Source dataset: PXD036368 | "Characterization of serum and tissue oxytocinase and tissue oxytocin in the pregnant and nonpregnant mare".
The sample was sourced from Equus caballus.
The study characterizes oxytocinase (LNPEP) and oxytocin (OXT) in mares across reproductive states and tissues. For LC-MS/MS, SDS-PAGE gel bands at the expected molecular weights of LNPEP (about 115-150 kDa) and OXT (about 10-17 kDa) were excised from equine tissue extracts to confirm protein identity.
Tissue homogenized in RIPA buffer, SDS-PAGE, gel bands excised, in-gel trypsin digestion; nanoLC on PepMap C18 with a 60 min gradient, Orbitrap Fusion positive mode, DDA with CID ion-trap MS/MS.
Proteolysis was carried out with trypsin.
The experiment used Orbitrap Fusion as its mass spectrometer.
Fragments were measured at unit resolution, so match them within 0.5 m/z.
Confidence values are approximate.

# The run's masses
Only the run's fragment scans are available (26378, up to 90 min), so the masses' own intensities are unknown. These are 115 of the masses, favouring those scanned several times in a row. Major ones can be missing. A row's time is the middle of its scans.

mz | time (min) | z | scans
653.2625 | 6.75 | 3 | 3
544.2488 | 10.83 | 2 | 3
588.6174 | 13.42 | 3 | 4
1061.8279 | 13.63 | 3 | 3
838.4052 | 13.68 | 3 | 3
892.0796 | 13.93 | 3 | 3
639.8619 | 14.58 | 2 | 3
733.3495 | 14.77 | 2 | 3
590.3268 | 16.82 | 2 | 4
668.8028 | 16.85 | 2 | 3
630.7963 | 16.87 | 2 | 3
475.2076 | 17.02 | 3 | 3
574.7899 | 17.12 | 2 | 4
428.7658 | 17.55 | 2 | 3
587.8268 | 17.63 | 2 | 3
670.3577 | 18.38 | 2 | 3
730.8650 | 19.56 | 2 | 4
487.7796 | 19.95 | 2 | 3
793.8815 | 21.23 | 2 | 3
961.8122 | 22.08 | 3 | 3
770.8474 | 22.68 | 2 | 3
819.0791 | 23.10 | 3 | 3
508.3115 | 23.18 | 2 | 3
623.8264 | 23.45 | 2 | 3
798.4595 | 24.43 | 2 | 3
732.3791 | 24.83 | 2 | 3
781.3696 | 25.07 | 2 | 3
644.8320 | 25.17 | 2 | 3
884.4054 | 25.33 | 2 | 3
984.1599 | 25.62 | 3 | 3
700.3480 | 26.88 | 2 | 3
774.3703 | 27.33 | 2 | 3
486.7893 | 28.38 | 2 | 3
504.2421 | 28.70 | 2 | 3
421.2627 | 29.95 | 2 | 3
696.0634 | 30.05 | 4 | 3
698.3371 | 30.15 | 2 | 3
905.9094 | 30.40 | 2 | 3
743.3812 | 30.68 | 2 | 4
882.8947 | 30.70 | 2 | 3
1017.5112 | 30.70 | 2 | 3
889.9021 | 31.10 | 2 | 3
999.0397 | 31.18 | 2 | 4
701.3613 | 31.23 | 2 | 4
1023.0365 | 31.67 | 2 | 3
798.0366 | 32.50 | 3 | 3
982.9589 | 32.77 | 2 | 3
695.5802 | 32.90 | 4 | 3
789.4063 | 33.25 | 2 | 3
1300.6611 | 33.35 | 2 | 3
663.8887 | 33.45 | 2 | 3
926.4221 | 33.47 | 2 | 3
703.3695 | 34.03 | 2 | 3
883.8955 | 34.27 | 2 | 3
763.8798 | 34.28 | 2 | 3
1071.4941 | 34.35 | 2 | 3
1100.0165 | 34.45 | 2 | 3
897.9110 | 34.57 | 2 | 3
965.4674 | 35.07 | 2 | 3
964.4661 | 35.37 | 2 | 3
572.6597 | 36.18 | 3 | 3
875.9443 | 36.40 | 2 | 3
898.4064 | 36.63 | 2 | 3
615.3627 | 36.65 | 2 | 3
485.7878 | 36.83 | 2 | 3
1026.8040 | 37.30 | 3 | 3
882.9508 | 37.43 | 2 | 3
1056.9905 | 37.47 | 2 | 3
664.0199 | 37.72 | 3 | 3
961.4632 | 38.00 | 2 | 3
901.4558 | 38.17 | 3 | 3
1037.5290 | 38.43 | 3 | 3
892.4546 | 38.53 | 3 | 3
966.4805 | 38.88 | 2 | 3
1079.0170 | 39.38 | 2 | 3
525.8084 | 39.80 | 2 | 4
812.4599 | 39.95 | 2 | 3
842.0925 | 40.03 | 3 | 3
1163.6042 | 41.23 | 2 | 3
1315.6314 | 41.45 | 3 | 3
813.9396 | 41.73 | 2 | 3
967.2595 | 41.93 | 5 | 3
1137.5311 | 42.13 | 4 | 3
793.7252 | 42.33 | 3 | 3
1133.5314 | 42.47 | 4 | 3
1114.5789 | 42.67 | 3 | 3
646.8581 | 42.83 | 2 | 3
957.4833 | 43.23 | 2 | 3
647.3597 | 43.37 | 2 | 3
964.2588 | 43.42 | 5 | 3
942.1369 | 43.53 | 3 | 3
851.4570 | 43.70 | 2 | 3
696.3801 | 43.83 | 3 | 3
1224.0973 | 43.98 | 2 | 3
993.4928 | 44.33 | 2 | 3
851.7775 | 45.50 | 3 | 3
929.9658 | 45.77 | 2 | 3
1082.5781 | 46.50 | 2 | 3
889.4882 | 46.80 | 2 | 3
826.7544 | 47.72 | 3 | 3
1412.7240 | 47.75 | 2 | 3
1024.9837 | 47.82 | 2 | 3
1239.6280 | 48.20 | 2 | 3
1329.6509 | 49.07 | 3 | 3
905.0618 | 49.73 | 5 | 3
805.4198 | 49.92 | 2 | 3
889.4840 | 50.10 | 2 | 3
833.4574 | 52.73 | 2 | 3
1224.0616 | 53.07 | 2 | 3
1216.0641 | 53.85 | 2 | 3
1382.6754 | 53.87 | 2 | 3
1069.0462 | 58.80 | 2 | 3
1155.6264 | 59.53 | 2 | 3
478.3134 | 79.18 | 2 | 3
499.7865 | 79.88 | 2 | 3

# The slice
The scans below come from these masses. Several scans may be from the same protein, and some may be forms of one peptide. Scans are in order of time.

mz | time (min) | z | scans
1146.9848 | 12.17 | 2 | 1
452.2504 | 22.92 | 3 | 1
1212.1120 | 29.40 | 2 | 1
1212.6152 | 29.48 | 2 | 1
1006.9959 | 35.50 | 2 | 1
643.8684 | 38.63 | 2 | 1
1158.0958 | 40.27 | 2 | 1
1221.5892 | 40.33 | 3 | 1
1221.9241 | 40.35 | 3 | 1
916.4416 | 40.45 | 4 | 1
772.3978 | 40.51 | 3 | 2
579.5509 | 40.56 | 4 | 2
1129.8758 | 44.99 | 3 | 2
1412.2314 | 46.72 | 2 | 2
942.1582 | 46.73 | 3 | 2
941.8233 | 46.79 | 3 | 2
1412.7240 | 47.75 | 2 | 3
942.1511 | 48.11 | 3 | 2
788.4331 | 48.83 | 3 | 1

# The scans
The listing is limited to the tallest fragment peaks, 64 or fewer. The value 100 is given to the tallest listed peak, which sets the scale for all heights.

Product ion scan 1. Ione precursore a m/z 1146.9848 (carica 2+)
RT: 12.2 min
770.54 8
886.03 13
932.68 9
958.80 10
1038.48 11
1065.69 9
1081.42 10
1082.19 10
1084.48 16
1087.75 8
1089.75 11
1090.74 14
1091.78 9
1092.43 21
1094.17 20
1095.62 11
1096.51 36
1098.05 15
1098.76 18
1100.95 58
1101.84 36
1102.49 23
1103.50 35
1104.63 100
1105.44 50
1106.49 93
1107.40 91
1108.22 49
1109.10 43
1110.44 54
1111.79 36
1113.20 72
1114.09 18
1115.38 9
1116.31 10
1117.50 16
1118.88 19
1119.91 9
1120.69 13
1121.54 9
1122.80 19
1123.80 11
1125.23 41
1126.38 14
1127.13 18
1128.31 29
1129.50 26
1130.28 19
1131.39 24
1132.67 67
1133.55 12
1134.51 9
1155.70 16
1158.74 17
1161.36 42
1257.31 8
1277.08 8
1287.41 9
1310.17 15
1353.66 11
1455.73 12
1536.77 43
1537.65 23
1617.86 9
Peptide call: no confident match

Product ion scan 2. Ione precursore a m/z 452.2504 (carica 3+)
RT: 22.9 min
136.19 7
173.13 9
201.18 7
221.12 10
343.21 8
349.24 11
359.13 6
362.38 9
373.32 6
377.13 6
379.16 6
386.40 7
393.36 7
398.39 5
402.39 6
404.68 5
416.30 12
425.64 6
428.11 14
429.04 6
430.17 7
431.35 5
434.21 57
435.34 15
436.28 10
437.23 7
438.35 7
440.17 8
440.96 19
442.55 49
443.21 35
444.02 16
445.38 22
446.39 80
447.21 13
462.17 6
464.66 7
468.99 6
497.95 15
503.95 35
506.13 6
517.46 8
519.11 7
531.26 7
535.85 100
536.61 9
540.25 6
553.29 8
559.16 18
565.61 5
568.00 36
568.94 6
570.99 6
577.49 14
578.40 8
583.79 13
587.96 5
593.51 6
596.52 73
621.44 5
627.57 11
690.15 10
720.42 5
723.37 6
Peptide call: YGQLGLGIDYKK - secure, 99%
Source protein: Probable E3 ubiquitin-protein ligase HERC4 (HERC4, F6QI34)
Marked peaks: b2 at 221.12, b3 at 349.24, y6++ at 362.38, precursor-H2O+++ at 446.39, b4 at 462.17, y9++ at 503.95, y4 at 553.29, y10++ at 568.00, y11++ at 596.52, y6 at 723.37

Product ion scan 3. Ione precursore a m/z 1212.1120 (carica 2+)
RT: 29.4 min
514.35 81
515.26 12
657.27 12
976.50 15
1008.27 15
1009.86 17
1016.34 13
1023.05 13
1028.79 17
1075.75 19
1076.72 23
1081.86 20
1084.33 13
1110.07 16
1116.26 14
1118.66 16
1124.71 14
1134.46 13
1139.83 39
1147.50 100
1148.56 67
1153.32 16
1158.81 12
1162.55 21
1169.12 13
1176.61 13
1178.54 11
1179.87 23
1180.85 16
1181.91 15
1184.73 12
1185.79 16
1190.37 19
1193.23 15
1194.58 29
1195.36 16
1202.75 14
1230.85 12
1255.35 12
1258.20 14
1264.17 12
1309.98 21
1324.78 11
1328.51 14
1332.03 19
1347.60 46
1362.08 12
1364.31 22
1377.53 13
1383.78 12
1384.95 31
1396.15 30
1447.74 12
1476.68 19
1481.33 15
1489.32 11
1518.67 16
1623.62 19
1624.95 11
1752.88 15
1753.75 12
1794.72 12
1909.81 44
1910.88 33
Peptide call: GTTLGKIEFEGQSVAFEDPNKR - secure, 99%
Source protein: Carbamoyl-phosphate synthase [ammonia], mitochondrial (CPS1, A0A5F5PLR6)
Marked peaks: y4 at 514.35, y4 isotope at 515.26, y8 at 976.50, y9 at 1075.75, b10 at 1076.72, y10 at 1162.55, y12 at 1347.60, b14 at 1447.74, y13 at 1476.68, b15 at 1518.67, y14 at 1623.62, y15 at 1752.88, y15 isotope at 1753.75, b17 at 1794.72, b18 at 1909.81, b18 isotope at 1910.88

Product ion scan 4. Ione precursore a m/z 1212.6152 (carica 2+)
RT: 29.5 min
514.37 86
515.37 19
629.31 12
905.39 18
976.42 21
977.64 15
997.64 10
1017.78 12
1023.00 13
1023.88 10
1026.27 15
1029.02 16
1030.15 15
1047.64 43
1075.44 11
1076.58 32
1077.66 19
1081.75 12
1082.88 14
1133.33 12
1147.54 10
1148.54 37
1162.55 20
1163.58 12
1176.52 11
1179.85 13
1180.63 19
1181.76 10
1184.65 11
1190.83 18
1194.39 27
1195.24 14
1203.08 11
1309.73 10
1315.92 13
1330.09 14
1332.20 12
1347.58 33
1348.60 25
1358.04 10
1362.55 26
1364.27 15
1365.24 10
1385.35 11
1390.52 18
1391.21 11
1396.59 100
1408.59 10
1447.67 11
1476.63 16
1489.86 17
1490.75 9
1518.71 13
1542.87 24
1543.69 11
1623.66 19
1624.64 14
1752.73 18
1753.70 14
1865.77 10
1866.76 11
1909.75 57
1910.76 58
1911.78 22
Peptide call: GTTLGKIEFEGQSVAFEDPNKR via the M+1 peak - secure, 99%
Source protein: Carbamoyl-phosphate synthase [ammonia], mitochondrial (CPS1, A0A5F5PLR6)
Marked peaks: y4 at 514.37, y4 isotope at 515.37, y5 at 629.31, y7 at 905.39, y8 at 976.42, y17++ at 997.64, y9 at 1075.44, b10 at 1076.58, b10 isotope at 1077.66, y10 at 1162.55, y10 isotope at 1163.58, precursor-H2O++ at 1203.08, y12 at 1347.58, b14 at 1447.67, y13 at 1476.63, b15 at 1518.71, y14 at 1623.66, y14 isotope at 1624.64, y15 at 1752.73, y15 isotope at 1753.70, y16 at 1865.77, y16 isotope at 1866.76, b18 at 1909.75, b18 isotope at 1910.76

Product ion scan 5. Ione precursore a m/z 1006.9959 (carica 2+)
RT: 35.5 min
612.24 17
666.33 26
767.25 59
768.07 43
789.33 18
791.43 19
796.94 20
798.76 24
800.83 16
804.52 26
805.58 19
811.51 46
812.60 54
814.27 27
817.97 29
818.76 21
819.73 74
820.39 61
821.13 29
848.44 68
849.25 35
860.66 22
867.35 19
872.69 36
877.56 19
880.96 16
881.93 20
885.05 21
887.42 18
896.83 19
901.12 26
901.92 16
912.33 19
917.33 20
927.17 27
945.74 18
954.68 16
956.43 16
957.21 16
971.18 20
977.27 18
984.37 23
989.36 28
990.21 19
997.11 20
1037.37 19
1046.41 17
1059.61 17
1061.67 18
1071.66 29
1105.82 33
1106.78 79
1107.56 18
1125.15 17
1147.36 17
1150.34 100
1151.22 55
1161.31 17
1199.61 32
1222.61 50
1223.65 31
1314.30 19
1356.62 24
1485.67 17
Peptide call: SELVVESQM[Oxidation]QSIFTDVGK - favoured, 70%
Source protein: Nucleoporin 160 (NUP160, A0A3Q2I032), if the peptide is right
Marked peaks: y6 at 666.33, b10 at 1147.36, y12 at 1356.62, y13 at 1485.67

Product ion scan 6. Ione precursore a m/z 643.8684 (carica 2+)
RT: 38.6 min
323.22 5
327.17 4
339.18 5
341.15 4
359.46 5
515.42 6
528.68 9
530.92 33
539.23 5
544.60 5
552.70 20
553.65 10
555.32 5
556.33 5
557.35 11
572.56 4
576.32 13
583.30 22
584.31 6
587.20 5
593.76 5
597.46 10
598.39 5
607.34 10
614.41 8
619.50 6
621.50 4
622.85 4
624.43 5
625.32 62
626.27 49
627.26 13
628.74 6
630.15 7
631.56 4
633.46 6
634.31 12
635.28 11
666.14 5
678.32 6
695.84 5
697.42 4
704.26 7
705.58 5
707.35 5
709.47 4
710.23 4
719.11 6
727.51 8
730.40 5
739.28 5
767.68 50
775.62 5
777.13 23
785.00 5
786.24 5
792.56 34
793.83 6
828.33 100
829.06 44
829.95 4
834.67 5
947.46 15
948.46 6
Peptide call: LLIGWM[Oxidation]PTAIR - probable, 90%
Source protein: Nucleoporin 160 (NUP160, A0A3Q2I032)
Marked peaks: y3-H2O at 341.15, y9++ at 530.92, y5-H2O at 539.23, y5 at 557.35, b5 at 583.30, b5 isotope at 584.31, y6 at 704.26, b6 at 730.40, y8 at 947.46, y8 isotope at 948.46

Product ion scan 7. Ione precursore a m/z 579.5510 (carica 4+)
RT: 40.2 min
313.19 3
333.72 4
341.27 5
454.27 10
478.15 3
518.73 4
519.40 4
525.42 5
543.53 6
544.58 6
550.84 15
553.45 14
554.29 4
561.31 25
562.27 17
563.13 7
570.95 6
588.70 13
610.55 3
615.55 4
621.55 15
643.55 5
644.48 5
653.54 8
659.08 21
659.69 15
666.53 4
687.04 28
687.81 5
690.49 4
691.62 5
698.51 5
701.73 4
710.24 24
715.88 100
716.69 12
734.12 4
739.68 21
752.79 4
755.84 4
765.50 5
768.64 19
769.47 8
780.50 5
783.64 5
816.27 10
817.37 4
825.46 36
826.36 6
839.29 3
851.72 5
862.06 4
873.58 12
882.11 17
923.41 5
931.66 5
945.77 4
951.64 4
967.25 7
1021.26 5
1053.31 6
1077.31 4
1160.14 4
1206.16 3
Peptide call: VAGLLVLNYSDDYHHWLATK - secure, 99%
Source protein: Carbamoyl-phosphate synthase [ammonia], mitochondrial (CPS1, A0A5F5PLR6)
Marked peaks: b4 at 341.27, b5 at 454.27, y13+++ at 550.84, b6 at 553.45, b6 isotope at 554.29, y14+++ at 588.70, y15+++ at 621.55, y10++ at 643.55, y16+++ at 659.08, b7 at 666.53, y11++ at 687.04, y18+++ at 715.88, y19+++ at 739.68, y12++ at 768.64, b8 at 780.50, y13-H2O++ at 816.27, y13++ at 825.46, y14++ at 882.11, y15++ at 931.66

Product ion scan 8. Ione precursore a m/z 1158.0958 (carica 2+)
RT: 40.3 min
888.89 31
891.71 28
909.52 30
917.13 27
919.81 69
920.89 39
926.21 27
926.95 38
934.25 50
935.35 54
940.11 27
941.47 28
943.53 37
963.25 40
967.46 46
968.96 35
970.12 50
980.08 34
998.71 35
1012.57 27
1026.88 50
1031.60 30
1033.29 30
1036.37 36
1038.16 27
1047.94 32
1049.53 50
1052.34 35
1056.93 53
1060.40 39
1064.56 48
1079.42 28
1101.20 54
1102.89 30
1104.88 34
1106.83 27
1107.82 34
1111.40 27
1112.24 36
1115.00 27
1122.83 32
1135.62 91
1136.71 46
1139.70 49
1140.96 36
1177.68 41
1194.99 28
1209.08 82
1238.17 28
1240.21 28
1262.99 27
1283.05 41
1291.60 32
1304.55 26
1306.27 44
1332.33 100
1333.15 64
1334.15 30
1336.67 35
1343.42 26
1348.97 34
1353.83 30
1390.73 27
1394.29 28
Peptide call: VAGLLVLNYSDDYHHWLATK - uncertain, 60%
Source protein: Carbamoyl-phosphate synthase [ammonia], mitochondrial (CPS1, A0A5F5PLR6), if the peptide is right
Marked peaks: b9 at 943.53, b10-H2O at 1012.57

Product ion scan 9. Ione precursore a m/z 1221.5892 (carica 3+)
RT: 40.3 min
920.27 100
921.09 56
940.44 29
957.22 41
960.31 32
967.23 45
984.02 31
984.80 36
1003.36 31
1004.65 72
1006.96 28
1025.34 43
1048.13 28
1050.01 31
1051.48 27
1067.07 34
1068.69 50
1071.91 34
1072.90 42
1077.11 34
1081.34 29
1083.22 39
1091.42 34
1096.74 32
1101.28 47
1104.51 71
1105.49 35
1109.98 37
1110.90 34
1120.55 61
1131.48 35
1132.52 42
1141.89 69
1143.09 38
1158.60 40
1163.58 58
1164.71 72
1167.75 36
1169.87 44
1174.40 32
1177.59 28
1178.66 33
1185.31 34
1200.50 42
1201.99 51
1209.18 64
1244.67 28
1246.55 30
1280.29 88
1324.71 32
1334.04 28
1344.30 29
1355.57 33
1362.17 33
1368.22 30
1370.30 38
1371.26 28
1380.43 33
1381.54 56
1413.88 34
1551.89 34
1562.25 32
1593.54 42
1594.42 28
Peptide call: M[Oxidation]KGYSFGHPSSVAGEVVFNTGLGGYPEALTDPAYK - probable, 90%
Source protein: Carbamoyl-phosphate synthase [ammonia], mitochondrial (CPS1, A0A5F5PLR6)
Marked peaks: b18-NH3++ or b18-H2O++ at 940.44, y19++ at 1006.96, y10 at 1104.51, y10 isotope at 1105.49, b22++ at 1141.89, b11-H2O at 1177.59, y23++ at 1185.31, b25++ at 1280.29, y12 at 1324.71, y27++ at 1370.30, y13 at 1381.54, y15 at 1551.89, b31++ at 1593.54

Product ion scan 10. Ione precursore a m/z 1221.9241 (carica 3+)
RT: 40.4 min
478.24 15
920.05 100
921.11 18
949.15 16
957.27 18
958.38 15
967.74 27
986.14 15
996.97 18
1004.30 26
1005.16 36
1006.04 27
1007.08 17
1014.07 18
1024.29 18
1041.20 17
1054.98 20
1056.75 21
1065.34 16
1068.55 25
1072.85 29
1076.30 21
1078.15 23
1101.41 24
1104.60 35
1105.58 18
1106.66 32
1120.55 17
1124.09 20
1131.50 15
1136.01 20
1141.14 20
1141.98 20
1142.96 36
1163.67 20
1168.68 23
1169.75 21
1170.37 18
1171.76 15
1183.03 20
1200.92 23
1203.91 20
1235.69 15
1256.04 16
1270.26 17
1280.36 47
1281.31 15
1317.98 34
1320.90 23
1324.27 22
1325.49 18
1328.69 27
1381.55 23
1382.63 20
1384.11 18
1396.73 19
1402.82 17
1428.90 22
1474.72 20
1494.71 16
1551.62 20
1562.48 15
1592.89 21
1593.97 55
Peptide call: M[Oxidation]KGYSFGHPSSVAGEVVFNTGLGGYPEALTDPAYK via the M+1 peak - favoured, 75% or MKGYSFGHP[Oxidation]SSVAGEVVFNTGLGGYPEALTDPAYK via the M+1 peak - outside chance, 15%
Source protein: Carbamoyl-phosphate synthase [ammonia], mitochondrial (CPS1, A0A5F5PLR6)
Marked peaks under the best match: y4 at 478.24, y18++ at 957.27, b19-H2O++ at 996.97, b9-NH3 at 1004.30, b30+++ at 1024.29, y10 at 1104.60, y10 isotope at 1105.58, b22++ at 1141.98, b23++ at 1170.37, b25++ at 1280.36, b26++ at 1328.69, y13 at 1381.55, y13 isotope at 1382.63, b27-H2O++ at 1384.11, b28++ at 1428.90, y14 at 1494.71, y15 or b15 at 1551.62

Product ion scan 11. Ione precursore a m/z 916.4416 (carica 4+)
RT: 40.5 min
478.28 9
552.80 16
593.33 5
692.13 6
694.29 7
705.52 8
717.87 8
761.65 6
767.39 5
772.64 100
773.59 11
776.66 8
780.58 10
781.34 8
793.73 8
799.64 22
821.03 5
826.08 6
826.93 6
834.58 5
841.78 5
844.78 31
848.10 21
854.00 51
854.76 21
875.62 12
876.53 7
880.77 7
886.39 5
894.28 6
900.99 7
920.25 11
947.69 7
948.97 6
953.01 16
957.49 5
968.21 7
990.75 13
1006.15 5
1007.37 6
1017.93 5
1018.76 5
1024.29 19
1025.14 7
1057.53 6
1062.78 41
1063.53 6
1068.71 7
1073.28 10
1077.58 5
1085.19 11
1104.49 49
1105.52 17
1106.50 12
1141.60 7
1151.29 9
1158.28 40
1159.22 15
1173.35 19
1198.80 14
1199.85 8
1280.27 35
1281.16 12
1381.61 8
The same neutral mass as scan 9, at another charge and at about the same time. Shared peaks include that scan's b22++, b25++, y10 and y13.
Peptide call: M[Oxidation]KGYSFGHPSSVAGEVVFNTGLGGYPEALTDPAYK - probable, 90%
Source protein: Carbamoyl-phosphate synthase [ammonia], mitochondrial (CPS1, A0A5F5PLR6)
Marked peaks: y4 at 478.28, y10++ at 552.80, y5 at 593.33, y6 at 694.29, b23+++ at 780.58, b24+++ at 799.64, b16++ at 826.08, y16++ at 826.93, b25+++ at 854.00, b17++ at 875.62, b28+++ at 953.01, y18++ at 957.49, b29+++ at 990.75, b19++ at 1006.15, b30+++ at 1024.29, b31+++ at 1062.78, b21++ at 1085.19, y10 at 1104.49, y10 isotope at 1105.52, b22++ at 1141.60, b24++ at 1198.80, b25++ at 1280.27, y13 at 1381.61

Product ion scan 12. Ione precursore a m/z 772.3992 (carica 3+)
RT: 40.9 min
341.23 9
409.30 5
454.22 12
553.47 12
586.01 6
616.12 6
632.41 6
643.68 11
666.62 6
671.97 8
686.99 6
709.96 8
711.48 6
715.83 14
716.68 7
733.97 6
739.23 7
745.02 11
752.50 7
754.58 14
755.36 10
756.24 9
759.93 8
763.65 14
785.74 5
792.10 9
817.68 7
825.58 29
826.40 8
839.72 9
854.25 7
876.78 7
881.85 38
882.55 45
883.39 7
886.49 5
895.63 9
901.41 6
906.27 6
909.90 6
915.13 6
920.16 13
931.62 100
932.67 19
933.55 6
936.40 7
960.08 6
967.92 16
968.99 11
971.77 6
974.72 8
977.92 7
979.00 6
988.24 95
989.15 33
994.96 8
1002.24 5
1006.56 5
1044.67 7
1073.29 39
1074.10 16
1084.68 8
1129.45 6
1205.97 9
The same neutral mass as scan 7, in a different charge state. Shared peaks include that scan's b5, b6, y10++, y11++, y13++, y14++, y15++ and y18+++.
Peptide call: VAGLLVLNYSDDYHHWLATK - secure, 99%
Source protein: Carbamoyl-phosphate synthase [ammonia], mitochondrial (CPS1, A0A5F5PLR6)
Marked peaks: b4 at 341.23, b5 at 454.22, b6 at 553.47, y9++ at 586.01, y10++ at 643.68, y11++ at 686.99, y18+++ at 715.83, y13++ at 825.58, y14++ at 881.85, y15++ at 931.62, y16++ at 988.24, y17++ at 1044.67, y18++ at 1073.29

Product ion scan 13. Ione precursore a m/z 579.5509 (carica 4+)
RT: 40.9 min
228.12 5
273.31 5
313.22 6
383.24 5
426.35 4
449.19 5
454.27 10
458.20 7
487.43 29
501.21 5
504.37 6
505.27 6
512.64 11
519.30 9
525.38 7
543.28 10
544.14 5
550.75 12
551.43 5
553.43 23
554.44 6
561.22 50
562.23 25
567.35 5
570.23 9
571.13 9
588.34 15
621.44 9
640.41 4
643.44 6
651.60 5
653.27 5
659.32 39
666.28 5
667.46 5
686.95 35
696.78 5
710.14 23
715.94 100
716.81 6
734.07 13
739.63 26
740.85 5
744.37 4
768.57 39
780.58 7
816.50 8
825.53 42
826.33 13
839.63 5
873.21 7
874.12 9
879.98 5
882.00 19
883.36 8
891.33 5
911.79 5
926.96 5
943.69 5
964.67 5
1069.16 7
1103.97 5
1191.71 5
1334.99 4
Same precursor as scan 7. Recurring here: that scan's y13++, y13+++, y14++, y14+++, y15+++, y16+++, y18+++ and y19+++.
Peptide call: VAGLLVLNYSDDYHHWLATK - secure, 99%
Source protein: Carbamoyl-phosphate synthase [ammonia], mitochondrial (CPS1, A0A5F5PLR6)
Marked peaks: b3 at 228.12, a5 at 426.35, b5 at 454.27, y12+++ at 512.64, a6 at 525.38, y13+++ at 550.75, b6 at 553.43, b6 isotope at 554.44, y14+++ at 588.34, y15+++ at 621.44, y10++ at 643.44, y16+++ at 659.32, y11++ at 686.95, y18+++ at 715.94, y19+++ at 739.63, y12++ at 768.57, b8 at 780.58, y13-H2O++ at 816.50, y13++ at 825.53, y14++ at 882.00, b9 at 943.69

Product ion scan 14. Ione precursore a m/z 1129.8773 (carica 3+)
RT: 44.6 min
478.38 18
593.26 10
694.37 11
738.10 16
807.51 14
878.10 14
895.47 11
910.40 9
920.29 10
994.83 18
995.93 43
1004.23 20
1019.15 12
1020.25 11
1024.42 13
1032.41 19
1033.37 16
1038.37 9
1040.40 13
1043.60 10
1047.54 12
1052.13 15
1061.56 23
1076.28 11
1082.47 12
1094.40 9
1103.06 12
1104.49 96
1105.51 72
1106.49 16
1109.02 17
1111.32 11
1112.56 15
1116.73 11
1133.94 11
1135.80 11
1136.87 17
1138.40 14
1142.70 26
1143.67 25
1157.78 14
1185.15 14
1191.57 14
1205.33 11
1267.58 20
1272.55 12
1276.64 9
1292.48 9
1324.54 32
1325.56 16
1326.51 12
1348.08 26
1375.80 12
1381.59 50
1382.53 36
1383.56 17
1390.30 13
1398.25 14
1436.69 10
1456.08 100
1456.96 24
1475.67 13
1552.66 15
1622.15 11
Compared with scan 11, this peptide measures about 275.13 Da lighter. The peaks in common include scan 11's y5, y6, y10 and y13. Moved by the same mass, divided by the ion's charge: scan 11's b22++ to 1004.23 (b20++ here), b25++ to 1142.70 (b23++ here).
Peptide call: GYSFGHPSSVAGEVVFNTGLGGYPEALTDPAYK - probable, 90%
Source protein: Carbamoyl-phosphate synthase [ammonia], mitochondrial (CPS1, A0A5F5PLR6)
Marked peaks: y5 at 593.26, y6 at 694.37, y7 at 807.51, b9 at 920.29, b20++ at 1004.23, b21++ at 1032.41, b22-H2O++ at 1052.13, y10 at 1104.49, y10 isotope at 1105.51, b23++ at 1142.70, y23++ at 1185.15, y11 at 1267.58, b13 at 1276.64, y12 at 1324.54, y12 isotope at 1325.56, b27++ at 1348.08, y13 at 1381.59, y13 isotope at 1382.53, b28++ at 1398.25, b29++ at 1456.08

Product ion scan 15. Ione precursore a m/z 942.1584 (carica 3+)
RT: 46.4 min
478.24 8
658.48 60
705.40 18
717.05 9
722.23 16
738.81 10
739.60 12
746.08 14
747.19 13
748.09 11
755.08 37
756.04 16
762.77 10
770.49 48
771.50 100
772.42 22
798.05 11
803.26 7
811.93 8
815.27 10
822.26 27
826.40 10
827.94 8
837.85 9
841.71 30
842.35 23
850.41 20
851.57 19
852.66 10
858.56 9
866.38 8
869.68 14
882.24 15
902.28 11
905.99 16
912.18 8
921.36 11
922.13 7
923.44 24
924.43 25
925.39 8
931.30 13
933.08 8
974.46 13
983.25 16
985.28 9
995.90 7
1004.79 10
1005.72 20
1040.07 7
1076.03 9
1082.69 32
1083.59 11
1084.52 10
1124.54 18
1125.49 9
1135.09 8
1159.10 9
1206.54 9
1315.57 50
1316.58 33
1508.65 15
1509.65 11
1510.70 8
Peptide call: GQILAM[Oxidation]ANPIVGNGGVPDTAALDDLGLSK via the M+1 peak - probable, 90%
Source protein: Carbamoyl-phosphate synthase [ammonia], mitochondrial (CPS1, A0A5F5PLR6)
Marked peaks: y13++ at 658.48, b15++ at 705.40, b16++ at 755.08, b17++ at 803.26, b8 at 815.27, y17++ at 822.26, y8-H2O at 842.35, y18++ at 850.41, b9 at 912.18, y9 at 931.30, y21-H2O++ at 995.90, b11 at 1124.54, b11 isotope at 1125.49, y25++ at 1206.54, y13 at 1315.57, y13 isotope at 1316.58, b16 at 1508.65, b16 isotope at 1509.65

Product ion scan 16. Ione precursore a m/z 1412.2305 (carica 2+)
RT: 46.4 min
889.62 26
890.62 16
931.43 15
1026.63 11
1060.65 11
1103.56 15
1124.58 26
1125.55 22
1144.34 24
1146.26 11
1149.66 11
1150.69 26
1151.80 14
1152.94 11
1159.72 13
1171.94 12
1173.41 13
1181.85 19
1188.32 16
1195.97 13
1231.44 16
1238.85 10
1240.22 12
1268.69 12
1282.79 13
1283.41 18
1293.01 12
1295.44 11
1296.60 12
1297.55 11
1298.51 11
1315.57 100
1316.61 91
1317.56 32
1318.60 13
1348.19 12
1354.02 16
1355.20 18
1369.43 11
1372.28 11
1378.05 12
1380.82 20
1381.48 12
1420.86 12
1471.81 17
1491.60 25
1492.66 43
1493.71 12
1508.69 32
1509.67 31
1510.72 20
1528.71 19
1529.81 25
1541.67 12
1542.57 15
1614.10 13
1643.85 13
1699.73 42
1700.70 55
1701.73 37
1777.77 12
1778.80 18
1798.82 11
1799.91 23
Peptide call: GQILAM[Oxidation]ANPIVGNGGVPDTAALDDLGLSK - probable, 90%
Source protein: Carbamoyl-phosphate synthase [ammonia], mitochondrial (CPS1, A0A5F5PLR6)
Marked peaks: y9 at 931.43, y11 at 1103.56, b11 at 1124.58, b11 isotope at 1125.55, y13 at 1315.57, y13 isotope at 1316.61, y15 at 1471.81, b16 at 1508.69, b16 isotope at 1509.67, y16 at 1528.71, y18 at 1699.73, y18 isotope at 1700.70, y19 at 1798.82

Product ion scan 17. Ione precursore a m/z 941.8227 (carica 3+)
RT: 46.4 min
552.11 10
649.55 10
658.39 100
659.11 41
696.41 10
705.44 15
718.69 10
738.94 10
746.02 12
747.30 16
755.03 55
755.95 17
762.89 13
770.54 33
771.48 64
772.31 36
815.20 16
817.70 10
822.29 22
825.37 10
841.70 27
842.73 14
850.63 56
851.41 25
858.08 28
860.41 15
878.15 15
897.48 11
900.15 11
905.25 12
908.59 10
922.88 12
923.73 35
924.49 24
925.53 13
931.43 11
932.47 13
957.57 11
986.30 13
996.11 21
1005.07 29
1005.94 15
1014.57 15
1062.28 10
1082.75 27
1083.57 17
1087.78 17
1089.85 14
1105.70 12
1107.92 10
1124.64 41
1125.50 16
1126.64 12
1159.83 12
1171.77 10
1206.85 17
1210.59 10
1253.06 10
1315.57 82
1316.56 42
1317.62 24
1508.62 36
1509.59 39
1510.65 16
Same neutral mass as scan 16, at another charge and at about the same time. Recurring here: that scan's b11, b16, y9 and y13.
Peptide call: GQILAM[Oxidation]ANPIVGNGGVPDTAALDDLGLSK - probable, 90%
Source protein: Carbamoyl-phosphate synthase [ammonia], mitochondrial (CPS1, A0A5F5PLR6)
Marked peaks: y13++ at 658.39, b15-H2O++ at 696.41, b15++ at 705.44, b16-H2O++ at 746.02, y7 at 747.30, b16++ at 755.03, b8 at 815.20, y17++ at 822.29, y18++ at 850.63, y8 at 860.41, y19++ at 900.15, y9 at 931.43, y21++ at 1005.07, y22++ at 1062.28, b11 at 1124.64, b11 isotope at 1125.50, y25++ at 1206.85, b25++ at 1210.59, y13 at 1315.57, y13 isotope at 1316.56, b16 at 1508.62, b16 isotope at 1509.59

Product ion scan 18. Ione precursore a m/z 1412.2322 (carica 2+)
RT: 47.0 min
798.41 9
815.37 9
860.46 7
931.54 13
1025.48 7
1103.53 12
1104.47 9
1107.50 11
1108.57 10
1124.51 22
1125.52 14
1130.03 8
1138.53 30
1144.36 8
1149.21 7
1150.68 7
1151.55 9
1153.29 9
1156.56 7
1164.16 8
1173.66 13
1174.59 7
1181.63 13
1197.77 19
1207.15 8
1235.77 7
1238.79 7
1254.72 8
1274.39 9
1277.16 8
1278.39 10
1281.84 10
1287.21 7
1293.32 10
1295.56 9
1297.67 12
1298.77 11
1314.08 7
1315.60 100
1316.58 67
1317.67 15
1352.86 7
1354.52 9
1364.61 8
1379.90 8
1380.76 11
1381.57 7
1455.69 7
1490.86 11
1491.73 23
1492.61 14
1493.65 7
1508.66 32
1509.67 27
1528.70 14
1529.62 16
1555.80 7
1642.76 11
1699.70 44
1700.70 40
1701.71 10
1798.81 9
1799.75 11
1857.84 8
Same precursor as scan 16. The peaks in common include that scan's b11, b16, y9, y11, y13, y16, y18 and y19.
Peptide call: GQILAM[Oxidation]ANPIVGNGGVPDTAALDDLGLSK - probable, 90%
Source protein: Carbamoyl-phosphate synthase [ammonia], mitochondrial (CPS1, A0A5F5PLR6)
Marked peaks: b8-NH3 at 798.41, b8 at 815.37, y8 at 860.46, y9 at 931.54, b10 at 1025.48, y11 at 1103.53, y11 isotope at 1104.47, b11-NH3 at 1107.50, b11 at 1124.51, b11 isotope at 1125.52, b12 at 1181.63, b13 at 1295.56, y13-H2O at 1297.67, y13-H2O isotope at 1298.77, y13 at 1315.60, y13 isotope at 1316.58, b16-NH3 at 1491.73, b16-NH3 isotope at 1492.61, b16 at 1508.66, b16 isotope at 1509.67, y16 at 1528.70, y16 isotope at 1529.62, y17 at 1642.76, y18 at 1699.70, y18 isotope at 1700.70, y19 at 1798.81, y19 isotope at 1799.75

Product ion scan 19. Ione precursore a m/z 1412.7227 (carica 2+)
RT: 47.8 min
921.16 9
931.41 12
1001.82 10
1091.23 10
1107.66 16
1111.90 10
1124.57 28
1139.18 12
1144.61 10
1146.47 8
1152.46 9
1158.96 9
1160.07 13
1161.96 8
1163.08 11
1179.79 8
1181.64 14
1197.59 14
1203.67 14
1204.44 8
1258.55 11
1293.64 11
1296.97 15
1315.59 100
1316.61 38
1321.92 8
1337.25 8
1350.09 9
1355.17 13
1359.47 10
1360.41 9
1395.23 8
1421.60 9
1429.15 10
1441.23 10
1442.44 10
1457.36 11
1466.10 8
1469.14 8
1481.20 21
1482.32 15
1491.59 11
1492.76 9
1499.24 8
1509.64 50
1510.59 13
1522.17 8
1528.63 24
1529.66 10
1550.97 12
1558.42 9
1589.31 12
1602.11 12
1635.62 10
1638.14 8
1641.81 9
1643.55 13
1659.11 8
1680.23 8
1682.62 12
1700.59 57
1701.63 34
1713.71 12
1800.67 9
Relative to scan 18, the neutral mass is about 0.98 Da heavier. The peaks in common include that scan's b11, b12, y9, y13 and y16.
Peptide call: GQILAM[Oxidation]ANPIVGN[Deamidated]GGVPDTAALDDLGLSK - uncertain, 55% or GQILAMANP[Oxidation]IVGN[Deamidated]GGVPDTAALDDLGLSK - outside chance, 5%
Source protein: Carbamoyl-phosphate synthase [ammonia], mitochondrial (CPS1, A0A5F5PLR6), if the peptide is right
Marked peaks under the best match: y9 at 931.41, b11 at 1124.57, b12 at 1181.64, y13 at 1315.59, y13 isotope at 1316.61, b16-H2O at 1491.59, b16-H2O isotope at 1492.76, b16 at 1509.64, b16 isotope at 1510.59, y16 at 1528.63, y16 isotope at 1529.66, y17 at 1643.55, y18 at 1700.59, y18 isotope at 1701.63

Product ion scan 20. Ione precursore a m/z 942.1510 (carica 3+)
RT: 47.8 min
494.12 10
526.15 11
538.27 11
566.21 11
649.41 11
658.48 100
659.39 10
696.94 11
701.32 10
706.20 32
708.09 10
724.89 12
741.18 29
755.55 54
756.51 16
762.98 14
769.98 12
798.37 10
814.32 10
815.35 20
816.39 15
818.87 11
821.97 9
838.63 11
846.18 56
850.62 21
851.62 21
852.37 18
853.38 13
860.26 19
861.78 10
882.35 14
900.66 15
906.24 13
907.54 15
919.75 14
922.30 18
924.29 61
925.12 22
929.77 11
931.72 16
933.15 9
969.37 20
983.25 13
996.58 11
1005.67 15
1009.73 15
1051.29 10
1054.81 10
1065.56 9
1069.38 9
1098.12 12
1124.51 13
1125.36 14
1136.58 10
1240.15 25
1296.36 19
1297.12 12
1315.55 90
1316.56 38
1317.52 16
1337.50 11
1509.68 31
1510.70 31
Compared with scan 18, the neutral mass is about 0.98 Da heavier. Recurring here: that scan's b8, b11, y8 and y13.
Peptide call: GQILAM[Oxidation]ANPIVGN[Deamidated]GGVPDTAALDDLGLSK - favoured, 70%
Source protein: Carbamoyl-phosphate synthase [ammonia], mitochondrial (CPS1, A0A5F5PLR6), if the peptide is right
Marked peaks: y13++ at 658.48, b15-H2O++ at 696.94, b7 at 701.32, b15++ at 706.20, y14++ at 708.09, b16++ at 755.55, b8-NH3 at 798.37, b8 at 815.35, b18-H2O++ at 852.37, y8 at 860.26, y19++ at 900.66, b21++ at 983.25, y21++ at 1005.67, y23++ at 1098.12, b11 at 1124.51, b27++ or b13 at 1296.36, y13 at 1315.55, y13 isotope at 1316.56, b16 at 1509.68, b16 isotope at 1510.70

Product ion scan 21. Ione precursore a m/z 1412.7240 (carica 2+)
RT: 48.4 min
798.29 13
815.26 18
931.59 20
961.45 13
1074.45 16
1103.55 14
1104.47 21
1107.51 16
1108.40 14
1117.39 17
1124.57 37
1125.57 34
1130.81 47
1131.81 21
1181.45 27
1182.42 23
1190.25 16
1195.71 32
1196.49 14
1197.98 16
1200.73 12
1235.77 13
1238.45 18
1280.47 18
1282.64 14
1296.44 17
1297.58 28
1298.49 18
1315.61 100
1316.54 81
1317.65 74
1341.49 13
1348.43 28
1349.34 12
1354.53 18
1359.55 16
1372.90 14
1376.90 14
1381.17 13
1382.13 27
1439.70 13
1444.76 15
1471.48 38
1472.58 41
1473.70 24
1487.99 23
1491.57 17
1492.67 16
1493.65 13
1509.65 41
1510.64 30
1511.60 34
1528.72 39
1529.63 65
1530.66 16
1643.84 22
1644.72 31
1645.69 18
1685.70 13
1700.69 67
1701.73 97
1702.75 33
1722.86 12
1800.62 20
Relative to scan 18, the neutral mass is about 0.98 Da heavier. Recurring here: that scan's b8, b11, b12, y11, y13 and y16.
Peptide call: GQILAM[Oxidation]ANPIVGN[Deamidated]GGVPDTAALDDLGLSK - probable, 85%
Source protein: Carbamoyl-phosphate synthase [ammonia], mitochondrial (CPS1, A0A5F5PLR6)
Marked peaks: b8-NH3 at 798.29, b8 at 815.26, y11 at 1103.55, b11-NH3 at 1107.51, b11 at 1124.57, b12 at 1181.45, b12 isotope at 1182.42, b13 at 1296.44, y13-H2O at 1297.58, y13 at 1315.61, y13 isotope at 1316.54, y15 at 1471.48, y15 isotope at 1472.58, b16-H2O at 1491.57, b16 at 1509.65, b16 isotope at 1510.64, y16 at 1528.72, y17 at 1643.84, y18 at 1700.69

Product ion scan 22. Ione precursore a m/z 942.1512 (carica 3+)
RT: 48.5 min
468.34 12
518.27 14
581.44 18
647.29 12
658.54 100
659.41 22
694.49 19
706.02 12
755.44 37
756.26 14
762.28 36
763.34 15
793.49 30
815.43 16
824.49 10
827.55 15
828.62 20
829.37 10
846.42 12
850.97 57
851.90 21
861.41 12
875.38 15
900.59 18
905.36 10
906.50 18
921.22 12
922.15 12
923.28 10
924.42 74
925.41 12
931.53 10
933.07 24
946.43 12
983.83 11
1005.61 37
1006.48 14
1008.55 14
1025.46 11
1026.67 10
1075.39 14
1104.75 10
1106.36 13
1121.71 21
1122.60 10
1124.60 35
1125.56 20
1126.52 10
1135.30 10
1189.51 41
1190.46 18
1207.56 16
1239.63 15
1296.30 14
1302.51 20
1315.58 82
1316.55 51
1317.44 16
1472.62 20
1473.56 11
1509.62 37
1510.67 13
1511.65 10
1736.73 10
Same neutral mass as scan 21, in a different charge state and at about the same time. Shared peaks include that scan's b8, b11, b16 and y13.
Peptide call: GQILAM[Oxidation]ANPIVGN[Deamidated]GGVPDTAALDDLGLSK - favoured, 80%
Source protein: Carbamoyl-phosphate synthase [ammonia], mitochondrial (CPS1, A0A5F5PLR6), if the peptide is right
Marked peaks: y13++ at 658.54, b15++ at 706.02, b16++ at 755.44, b8 at 815.43, y18++ at 850.97, b18++ at 861.41, y19++ at 900.59, y9 at 931.53, y21++ at 1005.61, b10 at 1025.46, b11 at 1124.60, b11 isotope at 1125.56, y25++ at 1207.56, b26++ at 1239.63, b27++ at 1296.30, y13 at 1315.58, y13 isotope at 1316.55, b16 at 1509.62, b16 isotope at 1510.67

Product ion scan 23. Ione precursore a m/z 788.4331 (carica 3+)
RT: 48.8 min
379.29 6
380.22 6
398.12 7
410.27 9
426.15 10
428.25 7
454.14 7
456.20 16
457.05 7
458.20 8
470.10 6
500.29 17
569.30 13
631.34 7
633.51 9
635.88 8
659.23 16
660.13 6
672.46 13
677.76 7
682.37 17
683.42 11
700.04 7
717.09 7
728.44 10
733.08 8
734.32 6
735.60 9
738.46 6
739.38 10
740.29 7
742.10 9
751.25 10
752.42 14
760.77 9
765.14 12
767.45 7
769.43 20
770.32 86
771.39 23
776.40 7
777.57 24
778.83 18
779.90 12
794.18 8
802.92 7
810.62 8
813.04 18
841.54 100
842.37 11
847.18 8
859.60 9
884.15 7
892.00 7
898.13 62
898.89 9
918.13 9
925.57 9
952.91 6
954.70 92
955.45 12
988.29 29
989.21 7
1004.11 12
Peptide call: LGDAVILGAGQLFQAQQDLLHR - probable, 90%
Source protein: Nucleoporin 160 (NUP160, A0A3Q2I032)
Marked peaks: b5 at 456.20, b6 at 569.30, b7 at 682.37, b8 at 739.38, y13++ at 777.57, b9 at 810.62, y14++ at 813.04, y15++ at 841.54, y16++ at 898.13, y17++ at 954.70, y18++ at 1004.11

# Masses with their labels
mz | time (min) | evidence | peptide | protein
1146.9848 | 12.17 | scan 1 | no label | -
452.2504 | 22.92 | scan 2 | YGQLGLGIDYKK | HERC4
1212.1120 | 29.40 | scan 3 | GTTLGKIEFEGQSVAFEDPNKR | CPS1
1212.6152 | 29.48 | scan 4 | GTTLGKIEFEGQSVAFEDPNKR via the M+1 peak | CPS1
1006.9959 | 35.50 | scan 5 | SELVVESQM[Oxidation]QSIFTDVGK (uncertain) | NUP160, if the peptide is right
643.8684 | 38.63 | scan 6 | LLIGWM[Oxidation]PTAIR | NUP160
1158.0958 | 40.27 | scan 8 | VAGLLVLNYSDDYHHWLATK (uncertain) | CPS1, if the peptide is right
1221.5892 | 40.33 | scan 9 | M[Oxidation]KGYSFGHPSSVAGEVVFNTGLGGYPEALTDPAYK | CPS1
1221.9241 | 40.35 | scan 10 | M[Oxidation]KGYSFGHPSSVAGEVVFNTGLGGYPEALTDPAYK via the M+1 peak (site uncertain) | CPS1
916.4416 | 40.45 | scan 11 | M[Oxidation]KGYSFGHPSSVAGEVVFNTGLGGYPEALTDPAYK | CPS1
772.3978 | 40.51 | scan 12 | VAGLLVLNYSDDYHHWLATK | CPS1
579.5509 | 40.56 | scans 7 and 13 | VAGLLVLNYSDDYHHWLATK | CPS1
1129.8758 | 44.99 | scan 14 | GYSFGHPSSVAGEVVFNTGLGGYPEALTDPAYK | CPS1
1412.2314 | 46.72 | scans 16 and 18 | GQILAM[Oxidation]ANPIVGNGGVPDTAALDDLGLSK | CPS1
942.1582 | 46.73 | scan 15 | GQILAM[Oxidation]ANPIVGNGGVPDTAALDDLGLSK via the M+1 peak | CPS1
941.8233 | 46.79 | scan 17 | GQILAM[Oxidation]ANPIVGNGGVPDTAALDDLGLSK | CPS1
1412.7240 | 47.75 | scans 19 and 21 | GQILAM[Oxidation]ANPIVGN[Deamidated]GGVPDTAALDDLGLSK | CPS1
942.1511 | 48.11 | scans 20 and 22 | GQILAM[Oxidation]ANPIVGN[Deamidated]GGVPDTAALDDLGLSK (uncertain) | CPS1, if the peptide is right
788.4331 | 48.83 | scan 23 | LGDAVILGAGQLFQAQQDLLHR | NUP160

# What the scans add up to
- Scans 3, 4, 7, 9, 10, 11, 12, 13, 14, 15, 16, 17, 18 and 21: 5 peptides of Carbamoyl-phosphate synthase [ammonia], mitochondrial (CPS1, A0A5F5PLR6). These scans cover residues 72-135, 144-163 and 193-214 of its 1516 residues. Scans 8, 19, 20 and 22 may belong here too.
- Scans 6 and 23: 2 peptides of Nucleoporin 160 (NUP160, A0A3Q2I032). These scans cover residues 196-206 and 674-695 of its 1366 residues. Scan 5 may belong here too.